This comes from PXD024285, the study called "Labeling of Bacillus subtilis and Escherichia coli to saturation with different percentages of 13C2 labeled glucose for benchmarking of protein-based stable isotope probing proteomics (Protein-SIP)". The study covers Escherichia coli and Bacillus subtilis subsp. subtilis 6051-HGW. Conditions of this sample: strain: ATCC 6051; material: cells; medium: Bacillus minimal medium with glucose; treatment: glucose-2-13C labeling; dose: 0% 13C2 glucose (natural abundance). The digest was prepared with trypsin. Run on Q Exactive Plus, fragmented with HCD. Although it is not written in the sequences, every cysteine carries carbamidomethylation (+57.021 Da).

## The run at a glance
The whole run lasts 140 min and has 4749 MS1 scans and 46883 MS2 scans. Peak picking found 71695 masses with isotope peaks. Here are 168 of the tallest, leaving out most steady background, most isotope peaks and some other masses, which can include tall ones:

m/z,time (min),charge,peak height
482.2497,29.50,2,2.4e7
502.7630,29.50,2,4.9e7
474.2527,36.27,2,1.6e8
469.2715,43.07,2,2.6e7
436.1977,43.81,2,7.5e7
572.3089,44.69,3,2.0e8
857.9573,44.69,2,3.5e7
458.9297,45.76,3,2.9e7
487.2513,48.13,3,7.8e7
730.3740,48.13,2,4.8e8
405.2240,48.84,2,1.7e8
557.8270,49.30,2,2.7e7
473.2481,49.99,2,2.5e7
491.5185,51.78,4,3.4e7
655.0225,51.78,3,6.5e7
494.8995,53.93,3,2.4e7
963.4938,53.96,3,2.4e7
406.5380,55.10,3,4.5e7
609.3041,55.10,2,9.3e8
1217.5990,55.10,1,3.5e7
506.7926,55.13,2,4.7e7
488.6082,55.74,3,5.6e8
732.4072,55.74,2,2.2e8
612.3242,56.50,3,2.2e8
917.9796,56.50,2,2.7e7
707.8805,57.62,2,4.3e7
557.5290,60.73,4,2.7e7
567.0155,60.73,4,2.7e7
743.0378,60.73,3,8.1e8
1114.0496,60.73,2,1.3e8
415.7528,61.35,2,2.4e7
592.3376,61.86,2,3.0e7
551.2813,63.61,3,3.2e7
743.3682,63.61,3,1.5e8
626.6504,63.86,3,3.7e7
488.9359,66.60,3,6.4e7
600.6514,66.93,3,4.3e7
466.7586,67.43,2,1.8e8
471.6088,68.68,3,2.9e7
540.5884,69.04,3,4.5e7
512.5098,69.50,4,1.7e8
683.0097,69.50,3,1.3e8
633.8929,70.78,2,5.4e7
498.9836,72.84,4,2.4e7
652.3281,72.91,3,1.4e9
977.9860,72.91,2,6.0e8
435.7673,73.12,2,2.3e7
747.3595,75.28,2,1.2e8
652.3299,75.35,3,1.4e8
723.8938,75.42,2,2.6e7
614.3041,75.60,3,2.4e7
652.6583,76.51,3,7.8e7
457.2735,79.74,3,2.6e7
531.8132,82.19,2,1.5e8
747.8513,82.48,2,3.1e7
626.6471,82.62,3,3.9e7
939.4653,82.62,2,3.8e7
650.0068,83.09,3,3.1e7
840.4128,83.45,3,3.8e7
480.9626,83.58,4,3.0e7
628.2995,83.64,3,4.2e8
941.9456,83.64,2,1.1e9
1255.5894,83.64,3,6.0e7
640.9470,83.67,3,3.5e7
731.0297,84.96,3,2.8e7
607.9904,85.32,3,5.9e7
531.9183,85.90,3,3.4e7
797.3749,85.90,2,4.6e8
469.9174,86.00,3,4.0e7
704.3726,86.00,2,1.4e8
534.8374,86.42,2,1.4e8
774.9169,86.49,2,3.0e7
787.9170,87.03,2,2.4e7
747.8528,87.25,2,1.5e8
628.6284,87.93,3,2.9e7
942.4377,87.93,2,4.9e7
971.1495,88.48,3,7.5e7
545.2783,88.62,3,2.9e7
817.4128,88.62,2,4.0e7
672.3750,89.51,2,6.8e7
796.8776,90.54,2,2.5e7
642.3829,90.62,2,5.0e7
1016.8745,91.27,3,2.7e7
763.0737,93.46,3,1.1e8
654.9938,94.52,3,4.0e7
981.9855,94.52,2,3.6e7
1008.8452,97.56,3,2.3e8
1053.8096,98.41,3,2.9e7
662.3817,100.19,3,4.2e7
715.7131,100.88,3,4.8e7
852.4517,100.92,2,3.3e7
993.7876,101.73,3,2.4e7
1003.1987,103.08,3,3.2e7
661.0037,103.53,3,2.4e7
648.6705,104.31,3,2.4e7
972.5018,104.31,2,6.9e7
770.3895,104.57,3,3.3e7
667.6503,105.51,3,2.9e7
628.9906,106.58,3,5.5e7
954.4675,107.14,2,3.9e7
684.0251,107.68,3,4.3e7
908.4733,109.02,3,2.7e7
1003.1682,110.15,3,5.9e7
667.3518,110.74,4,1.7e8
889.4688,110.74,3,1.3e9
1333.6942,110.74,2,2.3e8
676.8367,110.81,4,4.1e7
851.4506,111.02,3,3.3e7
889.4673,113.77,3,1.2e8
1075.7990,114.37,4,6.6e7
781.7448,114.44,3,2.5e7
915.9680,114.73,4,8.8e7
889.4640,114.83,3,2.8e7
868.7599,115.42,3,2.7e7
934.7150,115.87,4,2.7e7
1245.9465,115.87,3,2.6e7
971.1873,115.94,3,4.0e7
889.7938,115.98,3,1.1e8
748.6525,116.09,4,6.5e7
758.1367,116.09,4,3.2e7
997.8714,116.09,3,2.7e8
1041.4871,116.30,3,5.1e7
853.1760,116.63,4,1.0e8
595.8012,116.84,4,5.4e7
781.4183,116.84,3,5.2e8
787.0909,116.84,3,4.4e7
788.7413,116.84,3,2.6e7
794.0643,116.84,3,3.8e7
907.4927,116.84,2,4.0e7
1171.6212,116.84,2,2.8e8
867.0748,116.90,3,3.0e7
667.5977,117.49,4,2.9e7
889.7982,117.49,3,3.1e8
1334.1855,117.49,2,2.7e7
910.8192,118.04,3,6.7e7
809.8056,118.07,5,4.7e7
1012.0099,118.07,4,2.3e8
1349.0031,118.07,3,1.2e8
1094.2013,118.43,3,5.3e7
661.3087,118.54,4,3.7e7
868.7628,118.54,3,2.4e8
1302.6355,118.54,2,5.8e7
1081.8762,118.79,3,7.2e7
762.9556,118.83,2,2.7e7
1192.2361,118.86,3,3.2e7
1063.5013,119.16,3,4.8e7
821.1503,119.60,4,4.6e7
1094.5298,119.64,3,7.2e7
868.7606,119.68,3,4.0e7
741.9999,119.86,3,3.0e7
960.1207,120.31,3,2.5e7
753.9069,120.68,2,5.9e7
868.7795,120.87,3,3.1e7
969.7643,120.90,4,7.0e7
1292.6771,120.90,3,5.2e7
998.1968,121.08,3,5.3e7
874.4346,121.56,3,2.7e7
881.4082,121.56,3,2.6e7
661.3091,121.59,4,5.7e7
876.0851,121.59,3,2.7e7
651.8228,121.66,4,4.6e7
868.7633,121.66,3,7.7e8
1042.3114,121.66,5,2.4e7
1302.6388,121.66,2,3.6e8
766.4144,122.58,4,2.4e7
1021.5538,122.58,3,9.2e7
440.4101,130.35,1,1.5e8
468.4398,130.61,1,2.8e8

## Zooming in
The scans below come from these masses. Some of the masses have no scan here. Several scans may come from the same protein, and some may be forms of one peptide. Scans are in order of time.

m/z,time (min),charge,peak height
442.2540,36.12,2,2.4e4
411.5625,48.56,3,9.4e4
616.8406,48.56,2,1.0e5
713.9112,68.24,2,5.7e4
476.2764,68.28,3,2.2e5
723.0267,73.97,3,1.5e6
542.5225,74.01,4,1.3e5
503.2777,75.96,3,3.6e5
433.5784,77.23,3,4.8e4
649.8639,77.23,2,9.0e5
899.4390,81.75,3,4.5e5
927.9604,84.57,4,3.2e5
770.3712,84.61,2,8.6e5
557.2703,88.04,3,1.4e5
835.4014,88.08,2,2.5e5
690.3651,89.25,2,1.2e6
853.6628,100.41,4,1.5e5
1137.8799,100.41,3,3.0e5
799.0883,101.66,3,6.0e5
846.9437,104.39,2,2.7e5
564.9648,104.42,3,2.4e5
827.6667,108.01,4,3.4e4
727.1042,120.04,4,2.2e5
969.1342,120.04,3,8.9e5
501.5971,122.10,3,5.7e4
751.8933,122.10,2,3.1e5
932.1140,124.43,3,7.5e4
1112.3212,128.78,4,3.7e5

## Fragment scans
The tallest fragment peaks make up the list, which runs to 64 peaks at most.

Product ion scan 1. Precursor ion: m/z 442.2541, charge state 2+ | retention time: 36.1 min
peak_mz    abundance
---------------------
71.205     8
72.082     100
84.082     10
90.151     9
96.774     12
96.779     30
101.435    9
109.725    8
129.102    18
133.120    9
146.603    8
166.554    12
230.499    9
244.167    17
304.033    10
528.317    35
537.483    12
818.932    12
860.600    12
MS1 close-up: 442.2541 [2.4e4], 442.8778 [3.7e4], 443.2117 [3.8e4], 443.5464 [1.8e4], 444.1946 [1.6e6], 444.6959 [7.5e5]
Top hit: AGVQAVNPK (0.90)
Fragment matches: y2 = 244.167 | y5 = 528.317 | y1-18 = 129.102 | imm(V) = 72.082 | imm(K-17) = 84.082

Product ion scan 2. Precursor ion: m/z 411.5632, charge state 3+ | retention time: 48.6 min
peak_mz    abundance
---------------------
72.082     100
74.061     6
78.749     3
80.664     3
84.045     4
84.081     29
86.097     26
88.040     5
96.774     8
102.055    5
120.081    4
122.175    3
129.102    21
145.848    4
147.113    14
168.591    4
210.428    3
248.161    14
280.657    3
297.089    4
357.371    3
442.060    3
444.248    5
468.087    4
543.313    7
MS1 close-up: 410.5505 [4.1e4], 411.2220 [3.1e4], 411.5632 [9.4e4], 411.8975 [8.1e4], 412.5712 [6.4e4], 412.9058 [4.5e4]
Top hit: KVDTVVEDVTK (0.90)
Fragment matches: y1 = 147.113 | y1^2+ = 74.061 | y2 = 248.161 | b4 = 444.248 | b5 = 543.313 | y1-18 = 129.102 | imm(V) = 72.082 | imm(E-18) = 84.045 | imm(K-17) = 84.081 | imm(D) = 88.040 | imm(E) = 102.055

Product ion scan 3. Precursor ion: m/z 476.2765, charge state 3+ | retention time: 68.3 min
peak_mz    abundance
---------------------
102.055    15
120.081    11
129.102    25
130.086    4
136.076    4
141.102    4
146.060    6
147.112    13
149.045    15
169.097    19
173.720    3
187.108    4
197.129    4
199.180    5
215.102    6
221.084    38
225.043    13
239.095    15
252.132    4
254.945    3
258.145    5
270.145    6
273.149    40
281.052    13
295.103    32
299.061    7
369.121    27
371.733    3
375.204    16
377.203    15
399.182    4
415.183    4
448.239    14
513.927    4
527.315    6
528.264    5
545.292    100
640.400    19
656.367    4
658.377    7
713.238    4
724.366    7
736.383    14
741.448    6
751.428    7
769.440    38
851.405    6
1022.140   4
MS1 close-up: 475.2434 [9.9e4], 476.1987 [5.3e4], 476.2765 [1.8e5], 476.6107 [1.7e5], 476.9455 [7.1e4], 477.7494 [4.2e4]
Top hit: KIIDGLEIPATEK (0.99)
Fragment matches: y1 = 147.112 | y3 = 377.203 | y4 = 448.239 | y5 = 545.292 | y5^2+ = 273.149 | y6 = 658.377 | b5 = 527.315 | b6 = 640.400 | b7 = 769.440 | y1-18 = 129.102 | y1-17 = 130.086 | y2-18 = 258.145 | y5-17 = 528.264 | b7-18 = 751.428 | a7 = 741.448 | PA-28 internal = 141.102 | PA internal = 169.097 | PAT-18 internal = 252.132 | PAT internal = 270.145 | DGLE internal = 415.183 | imm(E) = 102.055

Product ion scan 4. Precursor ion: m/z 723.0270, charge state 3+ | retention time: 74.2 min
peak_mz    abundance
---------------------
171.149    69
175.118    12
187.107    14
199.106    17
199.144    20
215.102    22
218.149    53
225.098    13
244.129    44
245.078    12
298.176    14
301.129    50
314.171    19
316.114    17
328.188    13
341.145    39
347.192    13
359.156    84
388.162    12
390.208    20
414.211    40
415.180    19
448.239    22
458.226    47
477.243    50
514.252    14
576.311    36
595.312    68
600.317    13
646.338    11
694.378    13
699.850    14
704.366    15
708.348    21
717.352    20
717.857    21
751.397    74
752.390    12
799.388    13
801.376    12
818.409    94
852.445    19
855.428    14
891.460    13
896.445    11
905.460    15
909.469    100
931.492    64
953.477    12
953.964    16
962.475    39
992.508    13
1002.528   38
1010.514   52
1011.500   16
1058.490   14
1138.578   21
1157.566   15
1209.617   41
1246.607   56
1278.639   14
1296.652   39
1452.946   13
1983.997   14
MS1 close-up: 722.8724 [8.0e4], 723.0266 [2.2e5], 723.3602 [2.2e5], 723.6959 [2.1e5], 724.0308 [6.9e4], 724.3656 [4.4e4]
Top hit: SGVDVIYHSAGATGTGVFTEAK (0.99)
Fragment matches: y2 = 218.149 | y3 = 347.192 | y4 = 448.239 | y5 = 595.312 | y6 = 694.378 | y7 = 751.397 | y8 = 852.445 | y9 = 909.469 | y10 = 1010.514 | y12 = 1138.578 | y13 = 1209.617 | y14 = 1296.652 | y15^2+ = 717.352 | y17^2+ = 855.428 | y19^2+ = 962.475 | b3 = 244.129 | b4 = 359.156 | b5 = 458.226 | b12 = 1157.566 | y9-18 = 891.460 | y10-18 = 992.508 | y14-18 = 1278.639 | y15-18^2+ = 708.348 | y18-17^2+ = 896.445 | y19-18^2+ = 953.477 | y19-17^2+ = 953.964 | b4-18 = 341.145 | b10-18 = 1011.500 | VD-28 internal = 187.107 | VD internal = 215.102 | HS internal = 225.098 | YH internal = 301.129 | VDV internal = 314.171 | DVI internal = 328.188 | YHS internal = 388.162 | IYH internal = 414.211 | y15^2+ isotope = 717.857

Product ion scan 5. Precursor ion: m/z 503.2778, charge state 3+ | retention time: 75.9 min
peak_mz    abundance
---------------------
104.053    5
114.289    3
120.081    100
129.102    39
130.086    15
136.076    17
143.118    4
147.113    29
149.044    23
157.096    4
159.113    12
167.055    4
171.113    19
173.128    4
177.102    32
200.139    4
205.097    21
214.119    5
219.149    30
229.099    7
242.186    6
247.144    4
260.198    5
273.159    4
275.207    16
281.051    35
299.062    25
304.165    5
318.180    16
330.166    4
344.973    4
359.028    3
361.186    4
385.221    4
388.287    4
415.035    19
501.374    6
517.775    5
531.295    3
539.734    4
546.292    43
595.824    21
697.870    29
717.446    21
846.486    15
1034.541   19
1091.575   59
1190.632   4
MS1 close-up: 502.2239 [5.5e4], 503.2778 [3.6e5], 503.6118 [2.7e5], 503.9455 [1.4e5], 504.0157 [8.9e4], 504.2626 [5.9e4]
Top hit: IGFVGGMESELIKK (0.99)
Fragment matches: y1 = 147.113 | y2 = 275.207 | y3 = 388.287 | y4 = 501.374 | y6 = 717.446 | y7 = 846.486 | y9 = 1034.541 | y9^2+ = 517.775 | y10 = 1091.575 | y10^2+ = 546.292 | y11 = 1190.632 | y11^2+ = 595.824 | y13^2+ = 697.870 | b2 = 171.113 | b3 = 318.180 | b6 = 531.295 | y1-18 = 129.102 | y1-17 = 130.086 | a2 = 143.118 | VG internal = 157.096 | GF-28 internal = 177.102 | GF internal = 205.097 | VGG internal = 214.119 | FV-28 internal = 219.149 | IK internal = 242.186 | FV internal = 247.144 | GFV internal = 304.165 | SEL internal = 330.166 | GFVG internal = 361.186 | imm(M) = 104.053 | imm(F) = 120.081

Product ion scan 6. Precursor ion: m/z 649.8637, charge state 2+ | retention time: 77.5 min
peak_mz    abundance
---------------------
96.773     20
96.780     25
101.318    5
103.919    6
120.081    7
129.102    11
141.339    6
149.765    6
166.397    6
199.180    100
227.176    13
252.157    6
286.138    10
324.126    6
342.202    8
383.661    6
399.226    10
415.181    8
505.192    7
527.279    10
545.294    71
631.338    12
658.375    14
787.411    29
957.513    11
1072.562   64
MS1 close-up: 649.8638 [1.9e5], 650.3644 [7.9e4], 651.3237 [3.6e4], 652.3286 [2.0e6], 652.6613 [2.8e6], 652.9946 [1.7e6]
Compared with scan 3, the neutral mass is about 128.09 Da lighter. Shared peaks include scan 3's y5 and y6. Shifted by that mass: scan 3's b5 to 399.226 (b4 here).
Top hit: IIDGLEIPATEK (0.99)
Fragment matches: y5 = 545.294 | y6 = 658.375 | y7 = 787.411 | y9 = 957.513 | y10 = 1072.562 | b2 = 227.176 | b3 = 342.202 | b4 = 399.226 | y1-18 = 129.102 | y5-18 = 527.279 | a2 = 199.180 | IDG internal = 286.138 | DGLE internal = 415.181

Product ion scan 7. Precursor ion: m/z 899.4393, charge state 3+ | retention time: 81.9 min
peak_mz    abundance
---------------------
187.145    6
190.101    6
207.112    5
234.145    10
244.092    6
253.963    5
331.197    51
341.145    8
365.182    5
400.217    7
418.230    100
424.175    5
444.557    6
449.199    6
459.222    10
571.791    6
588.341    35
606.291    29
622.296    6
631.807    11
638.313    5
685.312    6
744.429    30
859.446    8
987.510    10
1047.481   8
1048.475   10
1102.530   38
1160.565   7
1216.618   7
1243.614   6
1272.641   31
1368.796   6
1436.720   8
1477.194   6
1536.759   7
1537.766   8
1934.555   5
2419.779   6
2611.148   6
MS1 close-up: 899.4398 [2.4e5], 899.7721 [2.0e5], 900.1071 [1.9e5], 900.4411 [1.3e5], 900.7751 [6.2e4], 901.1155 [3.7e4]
Top hit: ASDGKFPGGETLTYGLDQDGVGISPSK (0.99)
Fragment matches: y2 = 234.145 | y3 = 331.197 | y4 = 418.230 | y6 = 588.341 | y8 = 744.429 | y9 = 859.446 | y10 = 987.510 | y11 = 1102.530 | y13 = 1272.641 | y15 = 1536.759 | b5 = 459.222 | b6 = 606.291 | b11 = 1047.481 | b12 = 1160.565 | y4-18 = 400.217 | b13-18 = 1243.614 | b13-18^2+ = 622.296 | DQ internal = 244.092 | PGGE internal = 341.145 | b11 isotope = 1048.475 | y15 isotope = 1537.766

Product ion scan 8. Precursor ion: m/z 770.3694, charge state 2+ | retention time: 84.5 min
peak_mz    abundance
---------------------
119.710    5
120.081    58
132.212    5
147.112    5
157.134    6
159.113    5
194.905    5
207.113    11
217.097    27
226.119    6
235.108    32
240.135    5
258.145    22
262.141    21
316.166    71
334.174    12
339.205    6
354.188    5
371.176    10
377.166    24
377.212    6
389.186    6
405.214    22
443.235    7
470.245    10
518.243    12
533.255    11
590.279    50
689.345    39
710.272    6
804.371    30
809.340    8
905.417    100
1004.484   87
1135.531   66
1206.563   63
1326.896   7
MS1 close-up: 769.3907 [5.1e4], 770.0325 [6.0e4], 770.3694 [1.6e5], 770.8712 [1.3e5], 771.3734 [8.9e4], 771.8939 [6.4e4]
Top hit: FSVAMVTDVGGVDDK (0.99)
Fragment matches: y1 = 147.112 | y2 = 262.141 | y3 = 377.166 | y5 = 533.255 | y6 = 590.279 | y7 = 689.345 | y8 = 804.371 | y9 = 905.417 | y10 = 1004.484 | y11 = 1135.531 | y12 = 1206.563 | b2 = 235.108 | b3 = 334.174 | b4 = 405.214 | b2-18 = 217.097 | b3-18 = 316.166 | b5-18 = 518.243 | a2 = 207.113 | SVA-18 internal = 240.135 | SVA internal = 258.145 | SVAM internal = 389.186 | imm(F) = 120.081

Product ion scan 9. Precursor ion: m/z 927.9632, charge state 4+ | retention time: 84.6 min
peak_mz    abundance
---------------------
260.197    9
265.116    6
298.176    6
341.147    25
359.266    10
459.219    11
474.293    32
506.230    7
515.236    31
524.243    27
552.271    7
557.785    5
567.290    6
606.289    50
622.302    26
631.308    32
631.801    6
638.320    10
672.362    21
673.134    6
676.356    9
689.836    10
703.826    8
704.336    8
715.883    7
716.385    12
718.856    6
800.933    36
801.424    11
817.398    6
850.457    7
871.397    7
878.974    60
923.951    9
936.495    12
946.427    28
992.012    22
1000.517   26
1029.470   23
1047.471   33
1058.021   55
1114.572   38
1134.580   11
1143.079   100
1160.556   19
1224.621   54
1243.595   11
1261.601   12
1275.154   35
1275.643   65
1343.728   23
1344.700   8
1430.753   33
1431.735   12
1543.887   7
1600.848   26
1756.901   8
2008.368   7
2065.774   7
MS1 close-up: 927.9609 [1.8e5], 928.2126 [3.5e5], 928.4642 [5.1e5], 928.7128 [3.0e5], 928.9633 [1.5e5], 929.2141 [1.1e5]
Compared with scan 7, the neutral mass is about 1012.53 Da heavier. The peaks in common include scan 7's b5, b6, b11 and b12. Shifted by that mass: scan 7's y3 to 1343.728 (y12 here), y4 to 1430.753 (y13 here), y6 to 1600.848 (y15 here).
Top hit: ASDGKFPGGETLTYGLDQDGVGISPSKQNLSDDVIK (0.99)
Fragment matches: y2 = 260.197 | y3 = 359.266 | y4 = 474.293 | y6 = 676.356 | y12 = 1343.728 | y12^2+ = 672.362 | y13 = 1430.753 | y13^2+ = 715.883 | y15 = 1600.848 | y15^2+ = 800.933 | y16^2+ = 850.457 | y17^2+ = 878.974 | y18^2+ = 936.495 | y19^2+ = 1000.517 | y20^2+ = 1058.021 | y21^2+ = 1114.572 | y22^2+ = 1143.079 | y23^2+ = 1224.621 | y24^2+ = 1275.154 | b5 = 459.219 | b6 = 606.289 | b9 = 817.398 | b10 = 946.427 | b11 = 1047.471 | b11^2+ = 524.243 | b12 = 1160.556 | b13 = 1261.601 | b13^2+ = 631.308 | y19-17^2+ = 992.012 | y22-17^2+ = 1134.580 | b11-18 = 1029.470 | b11-18^2+ = 515.236 | b13-18 = 1243.595 | b13-18^2+ = 622.302 | b14-18^2+ = 703.826 | b14-17^2+ = 704.336 | TY internal = 265.116 | ISP internal = 298.176 | PGGE internal = 341.147 | y13^2+ isotope = 716.385

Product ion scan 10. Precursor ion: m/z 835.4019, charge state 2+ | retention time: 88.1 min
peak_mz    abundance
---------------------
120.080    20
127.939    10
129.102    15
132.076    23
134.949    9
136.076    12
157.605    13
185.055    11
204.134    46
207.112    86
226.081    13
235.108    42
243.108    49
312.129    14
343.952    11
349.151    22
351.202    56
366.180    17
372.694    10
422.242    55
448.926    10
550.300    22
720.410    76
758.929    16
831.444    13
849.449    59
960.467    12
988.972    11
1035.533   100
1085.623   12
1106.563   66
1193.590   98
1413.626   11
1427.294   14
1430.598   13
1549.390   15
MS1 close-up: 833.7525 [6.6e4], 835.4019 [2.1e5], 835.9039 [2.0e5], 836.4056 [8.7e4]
Top hit: SFNQSAWEGIQAFGK (0.99)
Fragment matches: y2 = 204.134 | y3 = 351.202 | y4 = 422.242 | y5 = 550.300 | y7 = 720.410 | y8 = 849.449 | y9 = 1035.533 | y10 = 1106.563 | y11 = 1193.590 | b2 = 235.108 | b3 = 349.151 | y1-18 = 129.102 | y8-18 = 831.444 | a2 = 207.112 | NQ internal = 243.108 | imm(F) = 120.080

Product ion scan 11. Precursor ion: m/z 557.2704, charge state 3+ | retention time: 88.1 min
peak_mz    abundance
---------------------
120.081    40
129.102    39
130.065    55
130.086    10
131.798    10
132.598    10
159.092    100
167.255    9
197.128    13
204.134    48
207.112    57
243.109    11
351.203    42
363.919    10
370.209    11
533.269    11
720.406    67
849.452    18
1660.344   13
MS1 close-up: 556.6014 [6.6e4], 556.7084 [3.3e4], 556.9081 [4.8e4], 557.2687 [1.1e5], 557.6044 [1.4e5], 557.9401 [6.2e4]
Same neutral mass as scan 10, at another charge and at about the same time. Shared peaks include scan 10's y2, y3, y7 and y8.
Top hit: SFNQSAWEGIQAFGK (0.90)
Fragment matches: y2 = 204.134 | y3 = 351.203 | y7 = 720.406 | y8 = 849.452 | y1-18 = 129.102 | y1-17 = 130.086 | y5-17 = 533.269 | a2 = 207.112 | NQ internal = 243.109 | GIQA internal = 370.209 | imm(F) = 120.081 | imm(W) = 159.092

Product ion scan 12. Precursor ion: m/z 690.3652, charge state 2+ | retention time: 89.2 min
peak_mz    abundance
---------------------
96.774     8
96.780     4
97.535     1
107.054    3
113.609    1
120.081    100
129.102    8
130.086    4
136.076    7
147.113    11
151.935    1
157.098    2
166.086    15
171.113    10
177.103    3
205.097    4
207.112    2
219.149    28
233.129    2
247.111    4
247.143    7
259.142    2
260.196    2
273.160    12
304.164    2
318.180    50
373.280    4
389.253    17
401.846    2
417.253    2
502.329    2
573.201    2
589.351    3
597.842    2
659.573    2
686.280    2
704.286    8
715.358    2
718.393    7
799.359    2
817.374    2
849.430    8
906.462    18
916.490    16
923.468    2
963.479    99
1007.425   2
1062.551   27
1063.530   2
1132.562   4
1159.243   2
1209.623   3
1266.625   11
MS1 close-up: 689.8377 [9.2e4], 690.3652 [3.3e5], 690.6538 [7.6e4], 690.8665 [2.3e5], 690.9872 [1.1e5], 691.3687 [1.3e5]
Against scan 5, the neutral mass is about 128.10 Da lighter. The peaks in common include that scan's b2, b3 and y1. Moved by the same mass: that scan's y3 to 260.196 (y2 here), y4 to 373.280 (y3 here), y6 to 589.351 (y5 here), y7 to 718.393 (y6 here), y9 to 906.462 (y8 here).
Top hit: IGFVGGMESELIK (0.99)
Fragment matches: y1 = 147.113 | y2 = 260.196 | y3 = 373.280 | y4 = 502.329 | y5 = 589.351 | y6 = 718.393 | y7 = 849.430 | y8 = 906.462 | y9 = 963.479 | y10 = 1062.551 | y11 = 1209.623 | y12 = 1266.625 | b2 = 171.113 | b3 = 318.180 | b4 = 417.253 | y1-18 = 129.102 | y1-17 = 130.086 | a4 = 389.253 | VG internal = 157.098 | GF-28 internal = 177.103 | GF internal = 205.097 | FV-28 internal = 219.149 | FV internal = 247.143 | GFV internal = 304.164 | imm(F) = 120.081

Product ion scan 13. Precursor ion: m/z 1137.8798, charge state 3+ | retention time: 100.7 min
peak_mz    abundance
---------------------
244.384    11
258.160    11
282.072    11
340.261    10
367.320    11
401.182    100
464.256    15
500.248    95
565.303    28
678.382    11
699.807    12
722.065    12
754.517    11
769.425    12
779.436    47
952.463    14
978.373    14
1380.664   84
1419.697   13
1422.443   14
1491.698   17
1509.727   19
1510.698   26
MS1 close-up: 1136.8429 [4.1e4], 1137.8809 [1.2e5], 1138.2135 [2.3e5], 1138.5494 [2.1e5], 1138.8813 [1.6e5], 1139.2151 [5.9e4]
Top hit: DVWVIGVDKDQYAEGQVEGTDDNVTLTSMVK (0.90)
Fragment matches: y4 = 464.256 | y5 = 565.303 | y6 = 678.382 | y7 = 779.436 | y13 = 1380.664 | y14 = 1509.727 | b3 = 401.182 | b4 = 500.248 | b7 = 769.425 | y14-18 = 1491.698

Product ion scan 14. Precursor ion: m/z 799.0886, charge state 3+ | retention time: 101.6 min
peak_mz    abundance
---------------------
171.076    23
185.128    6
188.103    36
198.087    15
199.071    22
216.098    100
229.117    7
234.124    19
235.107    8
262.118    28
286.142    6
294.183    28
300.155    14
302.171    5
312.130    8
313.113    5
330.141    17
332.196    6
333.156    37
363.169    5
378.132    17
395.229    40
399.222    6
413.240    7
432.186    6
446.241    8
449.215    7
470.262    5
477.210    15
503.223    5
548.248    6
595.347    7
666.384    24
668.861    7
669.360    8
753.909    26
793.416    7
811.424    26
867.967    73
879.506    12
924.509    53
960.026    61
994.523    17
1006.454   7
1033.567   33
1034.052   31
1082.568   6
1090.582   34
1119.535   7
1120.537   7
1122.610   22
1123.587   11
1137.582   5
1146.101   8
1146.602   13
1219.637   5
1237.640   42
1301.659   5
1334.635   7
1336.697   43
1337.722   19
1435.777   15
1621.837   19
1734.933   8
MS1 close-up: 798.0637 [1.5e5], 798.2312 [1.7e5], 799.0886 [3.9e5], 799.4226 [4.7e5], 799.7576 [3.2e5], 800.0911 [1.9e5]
Top hit: NTNFAIIDAVVDKDNVASITFK (0.99)
Fragment matches: y2 = 294.183 | y3 = 395.229 | y5 = 595.347 | y6 = 666.384 | y8 = 879.506 | y9 = 994.523 | y10 = 1122.610 | y11 = 1237.640 | y12 = 1336.697 | y12^2+ = 668.861 | y13 = 1435.777 | y14^2+ = 753.909 | y15 = 1621.837 | y15^2+ = 811.424 | y16 = 1734.933 | y16^2+ = 867.967 | y17^2+ = 924.509 | y18^2+ = 960.026 | y19^2+ = 1033.567 | y20^2+ = 1090.582 | b2 = 216.098 | b3 = 330.141 | b4 = 477.210 | b5 = 548.248 | y11-18 = 1219.637 | b2-18 = 198.087 | b2-17 = 199.071 | b3-18 = 312.130 | b3-17 = 313.113 | a2 = 188.103 | a4 = 449.215 | parent-17^3+ = 793.416 | AI internal = 185.128 | ID internal = 229.117 | NF-28 internal = 234.124 | NF internal = 262.118 | DAV internal = 286.142 | IDA internal = 300.155 | SIT internal = 302.171 | FAI internal = 332.196 | NFA internal = 333.156 | TNF internal = 363.169 | IDAV internal = 399.222 | AIID internal = 413.240 | NFAI internal = 446.241 | y12^2+ isotope = 669.360

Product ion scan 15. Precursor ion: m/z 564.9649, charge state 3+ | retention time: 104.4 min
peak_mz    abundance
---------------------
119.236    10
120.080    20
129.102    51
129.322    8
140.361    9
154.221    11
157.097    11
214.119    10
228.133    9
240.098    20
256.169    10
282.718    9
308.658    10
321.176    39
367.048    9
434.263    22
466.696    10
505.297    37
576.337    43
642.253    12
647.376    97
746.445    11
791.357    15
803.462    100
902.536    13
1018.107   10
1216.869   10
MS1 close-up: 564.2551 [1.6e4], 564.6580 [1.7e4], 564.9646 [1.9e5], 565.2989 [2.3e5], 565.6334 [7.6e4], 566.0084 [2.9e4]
Top hit: EQEGSFLVGVAAALSSK (0.99)
Fragment matches: y3 = 321.176 | y4 = 434.263 | y5 = 505.297 | y6 = 576.337 | y7 = 647.376 | y8 = 746.445 | y9 = 803.462 | y10 = 902.536 | b7 = 791.357 | y1-18 = 129.102 | b2-18 = 240.098 | VG internal = 157.097 | AAA internal = 214.119 | GVA internal = 228.133 | VGV internal = 256.169 | imm(F) = 120.080

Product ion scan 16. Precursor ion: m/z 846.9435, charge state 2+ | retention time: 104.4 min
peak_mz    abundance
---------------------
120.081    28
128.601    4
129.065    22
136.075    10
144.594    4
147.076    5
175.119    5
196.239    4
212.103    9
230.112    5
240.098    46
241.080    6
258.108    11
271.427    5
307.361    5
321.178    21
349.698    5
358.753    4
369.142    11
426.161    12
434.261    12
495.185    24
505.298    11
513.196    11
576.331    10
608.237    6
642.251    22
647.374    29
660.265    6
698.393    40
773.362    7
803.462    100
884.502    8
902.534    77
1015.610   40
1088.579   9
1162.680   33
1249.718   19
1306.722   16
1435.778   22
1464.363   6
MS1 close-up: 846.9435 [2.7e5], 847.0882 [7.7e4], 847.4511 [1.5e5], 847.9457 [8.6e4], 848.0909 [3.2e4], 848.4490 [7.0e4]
The same neutral mass as scan 15, in a different charge state and at about the same time. Shared peaks include scan 15's y3, y4, y5, y6, y7, y9 and y10.
Top hit: EQEGSFLVGVAAALSSK (0.99)
Fragment matches: y3 = 321.178 | y4 = 434.261 | y5 = 505.298 | y6 = 576.331 | y7 = 647.374 | y9 = 803.462 | y10 = 902.534 | y11 = 1015.610 | y12 = 1162.680 | y13 = 1249.718 | y14 = 1306.722 | y15 = 1435.778 | b2 = 258.108 | b2-18 = 240.098 | b2-17 = 241.080 | b3-18 = 369.142 | b4-18 = 426.161 | b5-18 = 513.196 | b6-18 = 660.265 | a2 = 230.112 | imm(F) = 120.081

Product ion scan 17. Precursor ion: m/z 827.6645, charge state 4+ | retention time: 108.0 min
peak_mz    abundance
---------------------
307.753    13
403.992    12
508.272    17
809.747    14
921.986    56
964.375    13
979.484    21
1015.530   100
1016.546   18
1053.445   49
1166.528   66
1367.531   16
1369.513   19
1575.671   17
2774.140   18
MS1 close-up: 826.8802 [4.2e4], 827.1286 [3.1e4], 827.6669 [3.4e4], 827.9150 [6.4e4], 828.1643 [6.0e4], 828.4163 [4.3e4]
Top hit: DQSDLHIDELLADPFGGNIEIPGSEAVKAEK (0.60)
Fragment matches: y10 = 1015.530 | y10^2+ = 508.272 | y18^2+ = 921.986 | y19^2+ = 979.484 | b9 = 1053.445 | b10 = 1166.528

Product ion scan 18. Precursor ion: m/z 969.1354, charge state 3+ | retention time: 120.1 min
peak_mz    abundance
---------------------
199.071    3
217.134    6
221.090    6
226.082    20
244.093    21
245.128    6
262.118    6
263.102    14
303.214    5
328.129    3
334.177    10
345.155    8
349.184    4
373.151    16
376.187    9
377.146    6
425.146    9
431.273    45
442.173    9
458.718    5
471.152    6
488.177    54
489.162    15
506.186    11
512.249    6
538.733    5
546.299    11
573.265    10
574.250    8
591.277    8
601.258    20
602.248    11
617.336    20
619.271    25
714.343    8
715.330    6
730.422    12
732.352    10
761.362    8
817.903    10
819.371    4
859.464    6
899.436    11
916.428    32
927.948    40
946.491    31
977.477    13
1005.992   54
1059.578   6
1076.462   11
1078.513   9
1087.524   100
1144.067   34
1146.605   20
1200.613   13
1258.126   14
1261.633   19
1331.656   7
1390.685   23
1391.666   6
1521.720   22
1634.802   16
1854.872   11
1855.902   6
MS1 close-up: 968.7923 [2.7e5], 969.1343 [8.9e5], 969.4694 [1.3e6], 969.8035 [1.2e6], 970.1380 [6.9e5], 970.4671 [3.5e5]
Top hit: ENFDLIYGVGYLMEDSISEIADQRK (0.99)
Fragment matches: y2 = 303.214 | y3 = 431.273 | y4 = 546.299 | y5 = 617.336 | y6 = 730.422 | y7 = 859.464 | y8 = 946.491 | y9 = 1059.578 | y10 = 1146.605 | y11 = 1261.633 | y12 = 1390.685 | y13 = 1521.720 | y13^2+ = 761.362 | y14 = 1634.802 | y14^2+ = 817.903 | y15^2+ = 899.436 | y16 = 1854.872 | y16^2+ = 927.948 | y17^2+ = 977.477 | y18^2+ = 1005.992 | y19^2+ = 1087.524 | y20^2+ = 1144.067 | y21^2+ = 1200.613 | y22^2+ = 1258.126 | y23^2+ = 1331.656 | b2 = 244.093 | b4 = 506.186 | b5 = 619.271 | b6 = 732.352 | y19-18^2+ = 1078.513 | b2-18 = 226.082 | b3-18 = 373.151 | b4-18 = 488.177 | b4-17 = 489.162 | b5-18 = 601.258 | b5-17 = 602.248 | b6-18 = 714.343 | b6-17 = 715.330 | a5 = 591.277 | YG internal = 221.090 | NF internal = 262.118 | FD internal = 263.102 | IYG internal = 334.177 | FDL internal = 376.187 | NFD internal = 377.146

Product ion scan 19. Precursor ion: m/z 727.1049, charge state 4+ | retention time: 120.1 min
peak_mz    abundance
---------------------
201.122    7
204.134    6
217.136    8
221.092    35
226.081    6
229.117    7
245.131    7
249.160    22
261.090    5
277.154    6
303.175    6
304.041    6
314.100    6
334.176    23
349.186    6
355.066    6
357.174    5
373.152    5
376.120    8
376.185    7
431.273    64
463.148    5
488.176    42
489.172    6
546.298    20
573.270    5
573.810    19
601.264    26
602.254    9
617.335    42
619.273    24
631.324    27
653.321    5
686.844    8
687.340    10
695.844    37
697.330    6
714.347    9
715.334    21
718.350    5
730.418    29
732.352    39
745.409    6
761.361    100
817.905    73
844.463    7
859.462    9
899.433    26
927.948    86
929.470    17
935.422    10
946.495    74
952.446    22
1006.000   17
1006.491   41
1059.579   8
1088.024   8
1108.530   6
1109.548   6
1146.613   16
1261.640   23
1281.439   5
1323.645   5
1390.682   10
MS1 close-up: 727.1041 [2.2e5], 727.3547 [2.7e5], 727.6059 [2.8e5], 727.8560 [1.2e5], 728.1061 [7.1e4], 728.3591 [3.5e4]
Same neutral mass as scan 18, at another charge and at about the same time. Shared peaks include that scan's y10, y11, y12, y13^2+, y14^2+, y15^2+, y16^2+ and y18^2+.
Top hit: ENFDLIYGVGYLMEDSISEIADQRK (0.99)
Fragment matches: y3 = 431.273 | y4 = 546.298 | y5 = 617.335 | y6 = 730.418 | y7 = 859.462 | y8 = 946.495 | y9 = 1059.579 | y10 = 1146.613 | y10^2+ = 573.810 | y11 = 1261.640 | y11^2+ = 631.324 | y12 = 1390.682 | y12^2+ = 695.844 | y13^2+ = 761.361 | y14^2+ = 817.905 | y15^2+ = 899.433 | y16^2+ = 927.948 | y18^2+ = 1006.000 | b5 = 619.273 | b6 = 732.352 | b8 = 952.446 | b10 = 1108.530 | y8-17 = 929.470 | y12-18^2+ = 686.844 | b2-18 = 226.081 | b3-18 = 373.152 | b4-18 = 488.176 | b5-18 = 601.264 | b6-18 = 714.347 | b6-17 = 715.334 | b8-17 = 935.422 | SI internal = 201.122 | LM-28 internal = 217.136 | YG internal = 221.092 | DL internal = 229.117 | LM internal = 245.131 | IY-28 internal = 249.160 | ME internal = 261.090 | IY internal = 277.154 | IYG internal = 334.176 | MED internal = 376.120 | FDL internal = 376.185 | MEDS internal = 463.148 | y12-18^2+ isotope = 687.340

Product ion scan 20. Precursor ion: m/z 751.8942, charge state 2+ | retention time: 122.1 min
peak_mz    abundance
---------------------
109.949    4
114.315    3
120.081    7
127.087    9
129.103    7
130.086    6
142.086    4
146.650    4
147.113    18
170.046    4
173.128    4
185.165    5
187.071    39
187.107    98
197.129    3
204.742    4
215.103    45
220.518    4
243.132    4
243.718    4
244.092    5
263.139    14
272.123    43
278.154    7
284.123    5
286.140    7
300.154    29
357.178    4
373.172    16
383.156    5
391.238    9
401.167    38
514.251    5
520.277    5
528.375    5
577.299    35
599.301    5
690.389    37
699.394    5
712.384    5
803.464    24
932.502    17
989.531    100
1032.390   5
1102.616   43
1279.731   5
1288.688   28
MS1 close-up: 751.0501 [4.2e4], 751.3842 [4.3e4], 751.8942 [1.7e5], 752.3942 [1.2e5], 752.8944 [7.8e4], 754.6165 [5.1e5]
Top hit: DVGEIGEILGELMK (0.99)
Fragment matches: y1 = 147.113 | y2 = 278.154 | y3 = 391.238 | y4 = 520.277 | y5 = 577.299 | y6 = 690.389 | y7 = 803.464 | y8 = 932.502 | y9 = 989.531 | y10 = 1102.616 | y12 = 1288.688 | b2 = 215.103 | b3 = 272.123 | b4 = 401.167 | b5 = 514.251 | y1-18 = 129.103 | y1-17 = 130.086 | b4-18 = 383.156 | a2 = 187.107 | a4 = 373.172 | GE internal = 187.071 | EI internal = 243.132 | VGE internal = 286.140 | GEI internal = 300.154 | GEIG internal = 357.178

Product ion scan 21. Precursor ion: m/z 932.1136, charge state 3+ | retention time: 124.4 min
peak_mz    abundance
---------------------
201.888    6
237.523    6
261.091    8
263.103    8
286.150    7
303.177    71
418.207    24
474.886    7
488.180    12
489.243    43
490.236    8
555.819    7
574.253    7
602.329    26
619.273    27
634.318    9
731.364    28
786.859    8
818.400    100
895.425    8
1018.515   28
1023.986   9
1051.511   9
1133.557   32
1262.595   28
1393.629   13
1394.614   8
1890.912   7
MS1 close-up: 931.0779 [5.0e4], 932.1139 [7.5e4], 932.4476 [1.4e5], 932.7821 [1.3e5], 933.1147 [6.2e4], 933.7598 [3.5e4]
Top hit: ENFDLIYGVGYLM(ox)EDSISEIADQR as its M+1 isotope (0.90)
Fragment matches: y2 = 303.177 | y3 = 418.207 | y4 = 489.243 | y5 = 602.329 | y6 = 731.364 | y7 = 818.400 | y9 = 1018.515 | y10 = 1133.557 | y11 = 1262.595 | b5 = 619.273 | b7 = 895.425 | b9 = 1051.511 | y2-17 = 286.150 | b4-18 = 488.180 | FD internal = 263.103

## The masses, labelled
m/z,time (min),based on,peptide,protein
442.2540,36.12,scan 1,AGVQAVNPK,nupN
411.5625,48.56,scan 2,KVDTVVEDVTK,nupN
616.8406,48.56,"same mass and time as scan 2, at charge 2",KVDTVVEDVTK,nupN
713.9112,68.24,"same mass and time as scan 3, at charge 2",KIIDGLEIPATEK,nupN
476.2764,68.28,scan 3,KIIDGLEIPATEK,nupN
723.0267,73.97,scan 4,SGVDVIYHSAGATGTGVFTEAK,nupN
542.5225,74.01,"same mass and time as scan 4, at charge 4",SGVDVIYHSAGATGTGVFTEAK,nupN
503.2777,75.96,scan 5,IGFVGGMESELIKK,nupN
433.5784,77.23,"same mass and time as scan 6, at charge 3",IIDGLEIPATEK,nupN
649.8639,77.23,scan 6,IIDGLEIPATEK,nupN
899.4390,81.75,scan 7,ASDGKFPGGETLTYGLDQDGVGISPSK,nupN
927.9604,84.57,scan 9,ASDGKFPGGETLTYGLDQDGVGISPSKQNLSDDVIK,nupN
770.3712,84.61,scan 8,FSVAMVTDVGGVDDK,nupN
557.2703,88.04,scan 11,SFNQSAWEGIQAFGK,nupN
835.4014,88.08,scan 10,SFNQSAWEGIQAFGK,nupN
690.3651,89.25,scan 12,IGFVGGMESELIK,nupN
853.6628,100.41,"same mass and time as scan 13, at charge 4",DVWVIGVDKDQYAEGQVEGTDDNVTLTSMVK,nupN
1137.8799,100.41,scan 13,DVWVIGVDKDQYAEGQVEGTDDNVTLTSMVK,nupN
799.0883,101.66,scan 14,NTNFAIIDAVVDKDNVASITFK,nupN
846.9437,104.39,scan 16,EQEGSFLVGVAAALSSK,nupN
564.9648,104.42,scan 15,EQEGSFLVGVAAALSSK,nupN
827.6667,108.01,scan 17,DQSDLHIDELLADPFGGNIEIPGSEAVKAEK (uncertain),"Toxic anion resistance protein (A0A0D1L3I3), if the peptide is right"
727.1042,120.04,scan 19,ENFDLIYGVGYLMEDSISEIADQRK,nupN
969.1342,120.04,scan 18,ENFDLIYGVGYLMEDSISEIADQRK,nupN
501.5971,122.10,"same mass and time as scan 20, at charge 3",DVGEIGEILGELMK,Toxic anion resistance protein (A0A0D1L3I3)
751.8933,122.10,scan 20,DVGEIGEILGELMK,Toxic anion resistance protein (A0A0D1L3I3)
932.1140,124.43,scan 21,ENFDLIYGVGYLM(ox)EDSISEIADQR as its M+1 isotope,nupN
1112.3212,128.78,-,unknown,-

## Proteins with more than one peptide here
- Scans 1, 2, 3, 4, 5, 6, 7, 8, 9, 10, 11, 12, 13, 14, 15, 16, 18, 19 and 21: 16 peptides of ABC transporter guanosine-binding protein NupN (nupN, O05252). These scans cover residues 39-68, 100-163, 167-180, 187-195, 222-243, 253-294, 296-331 and 339-351 of its 359 residues.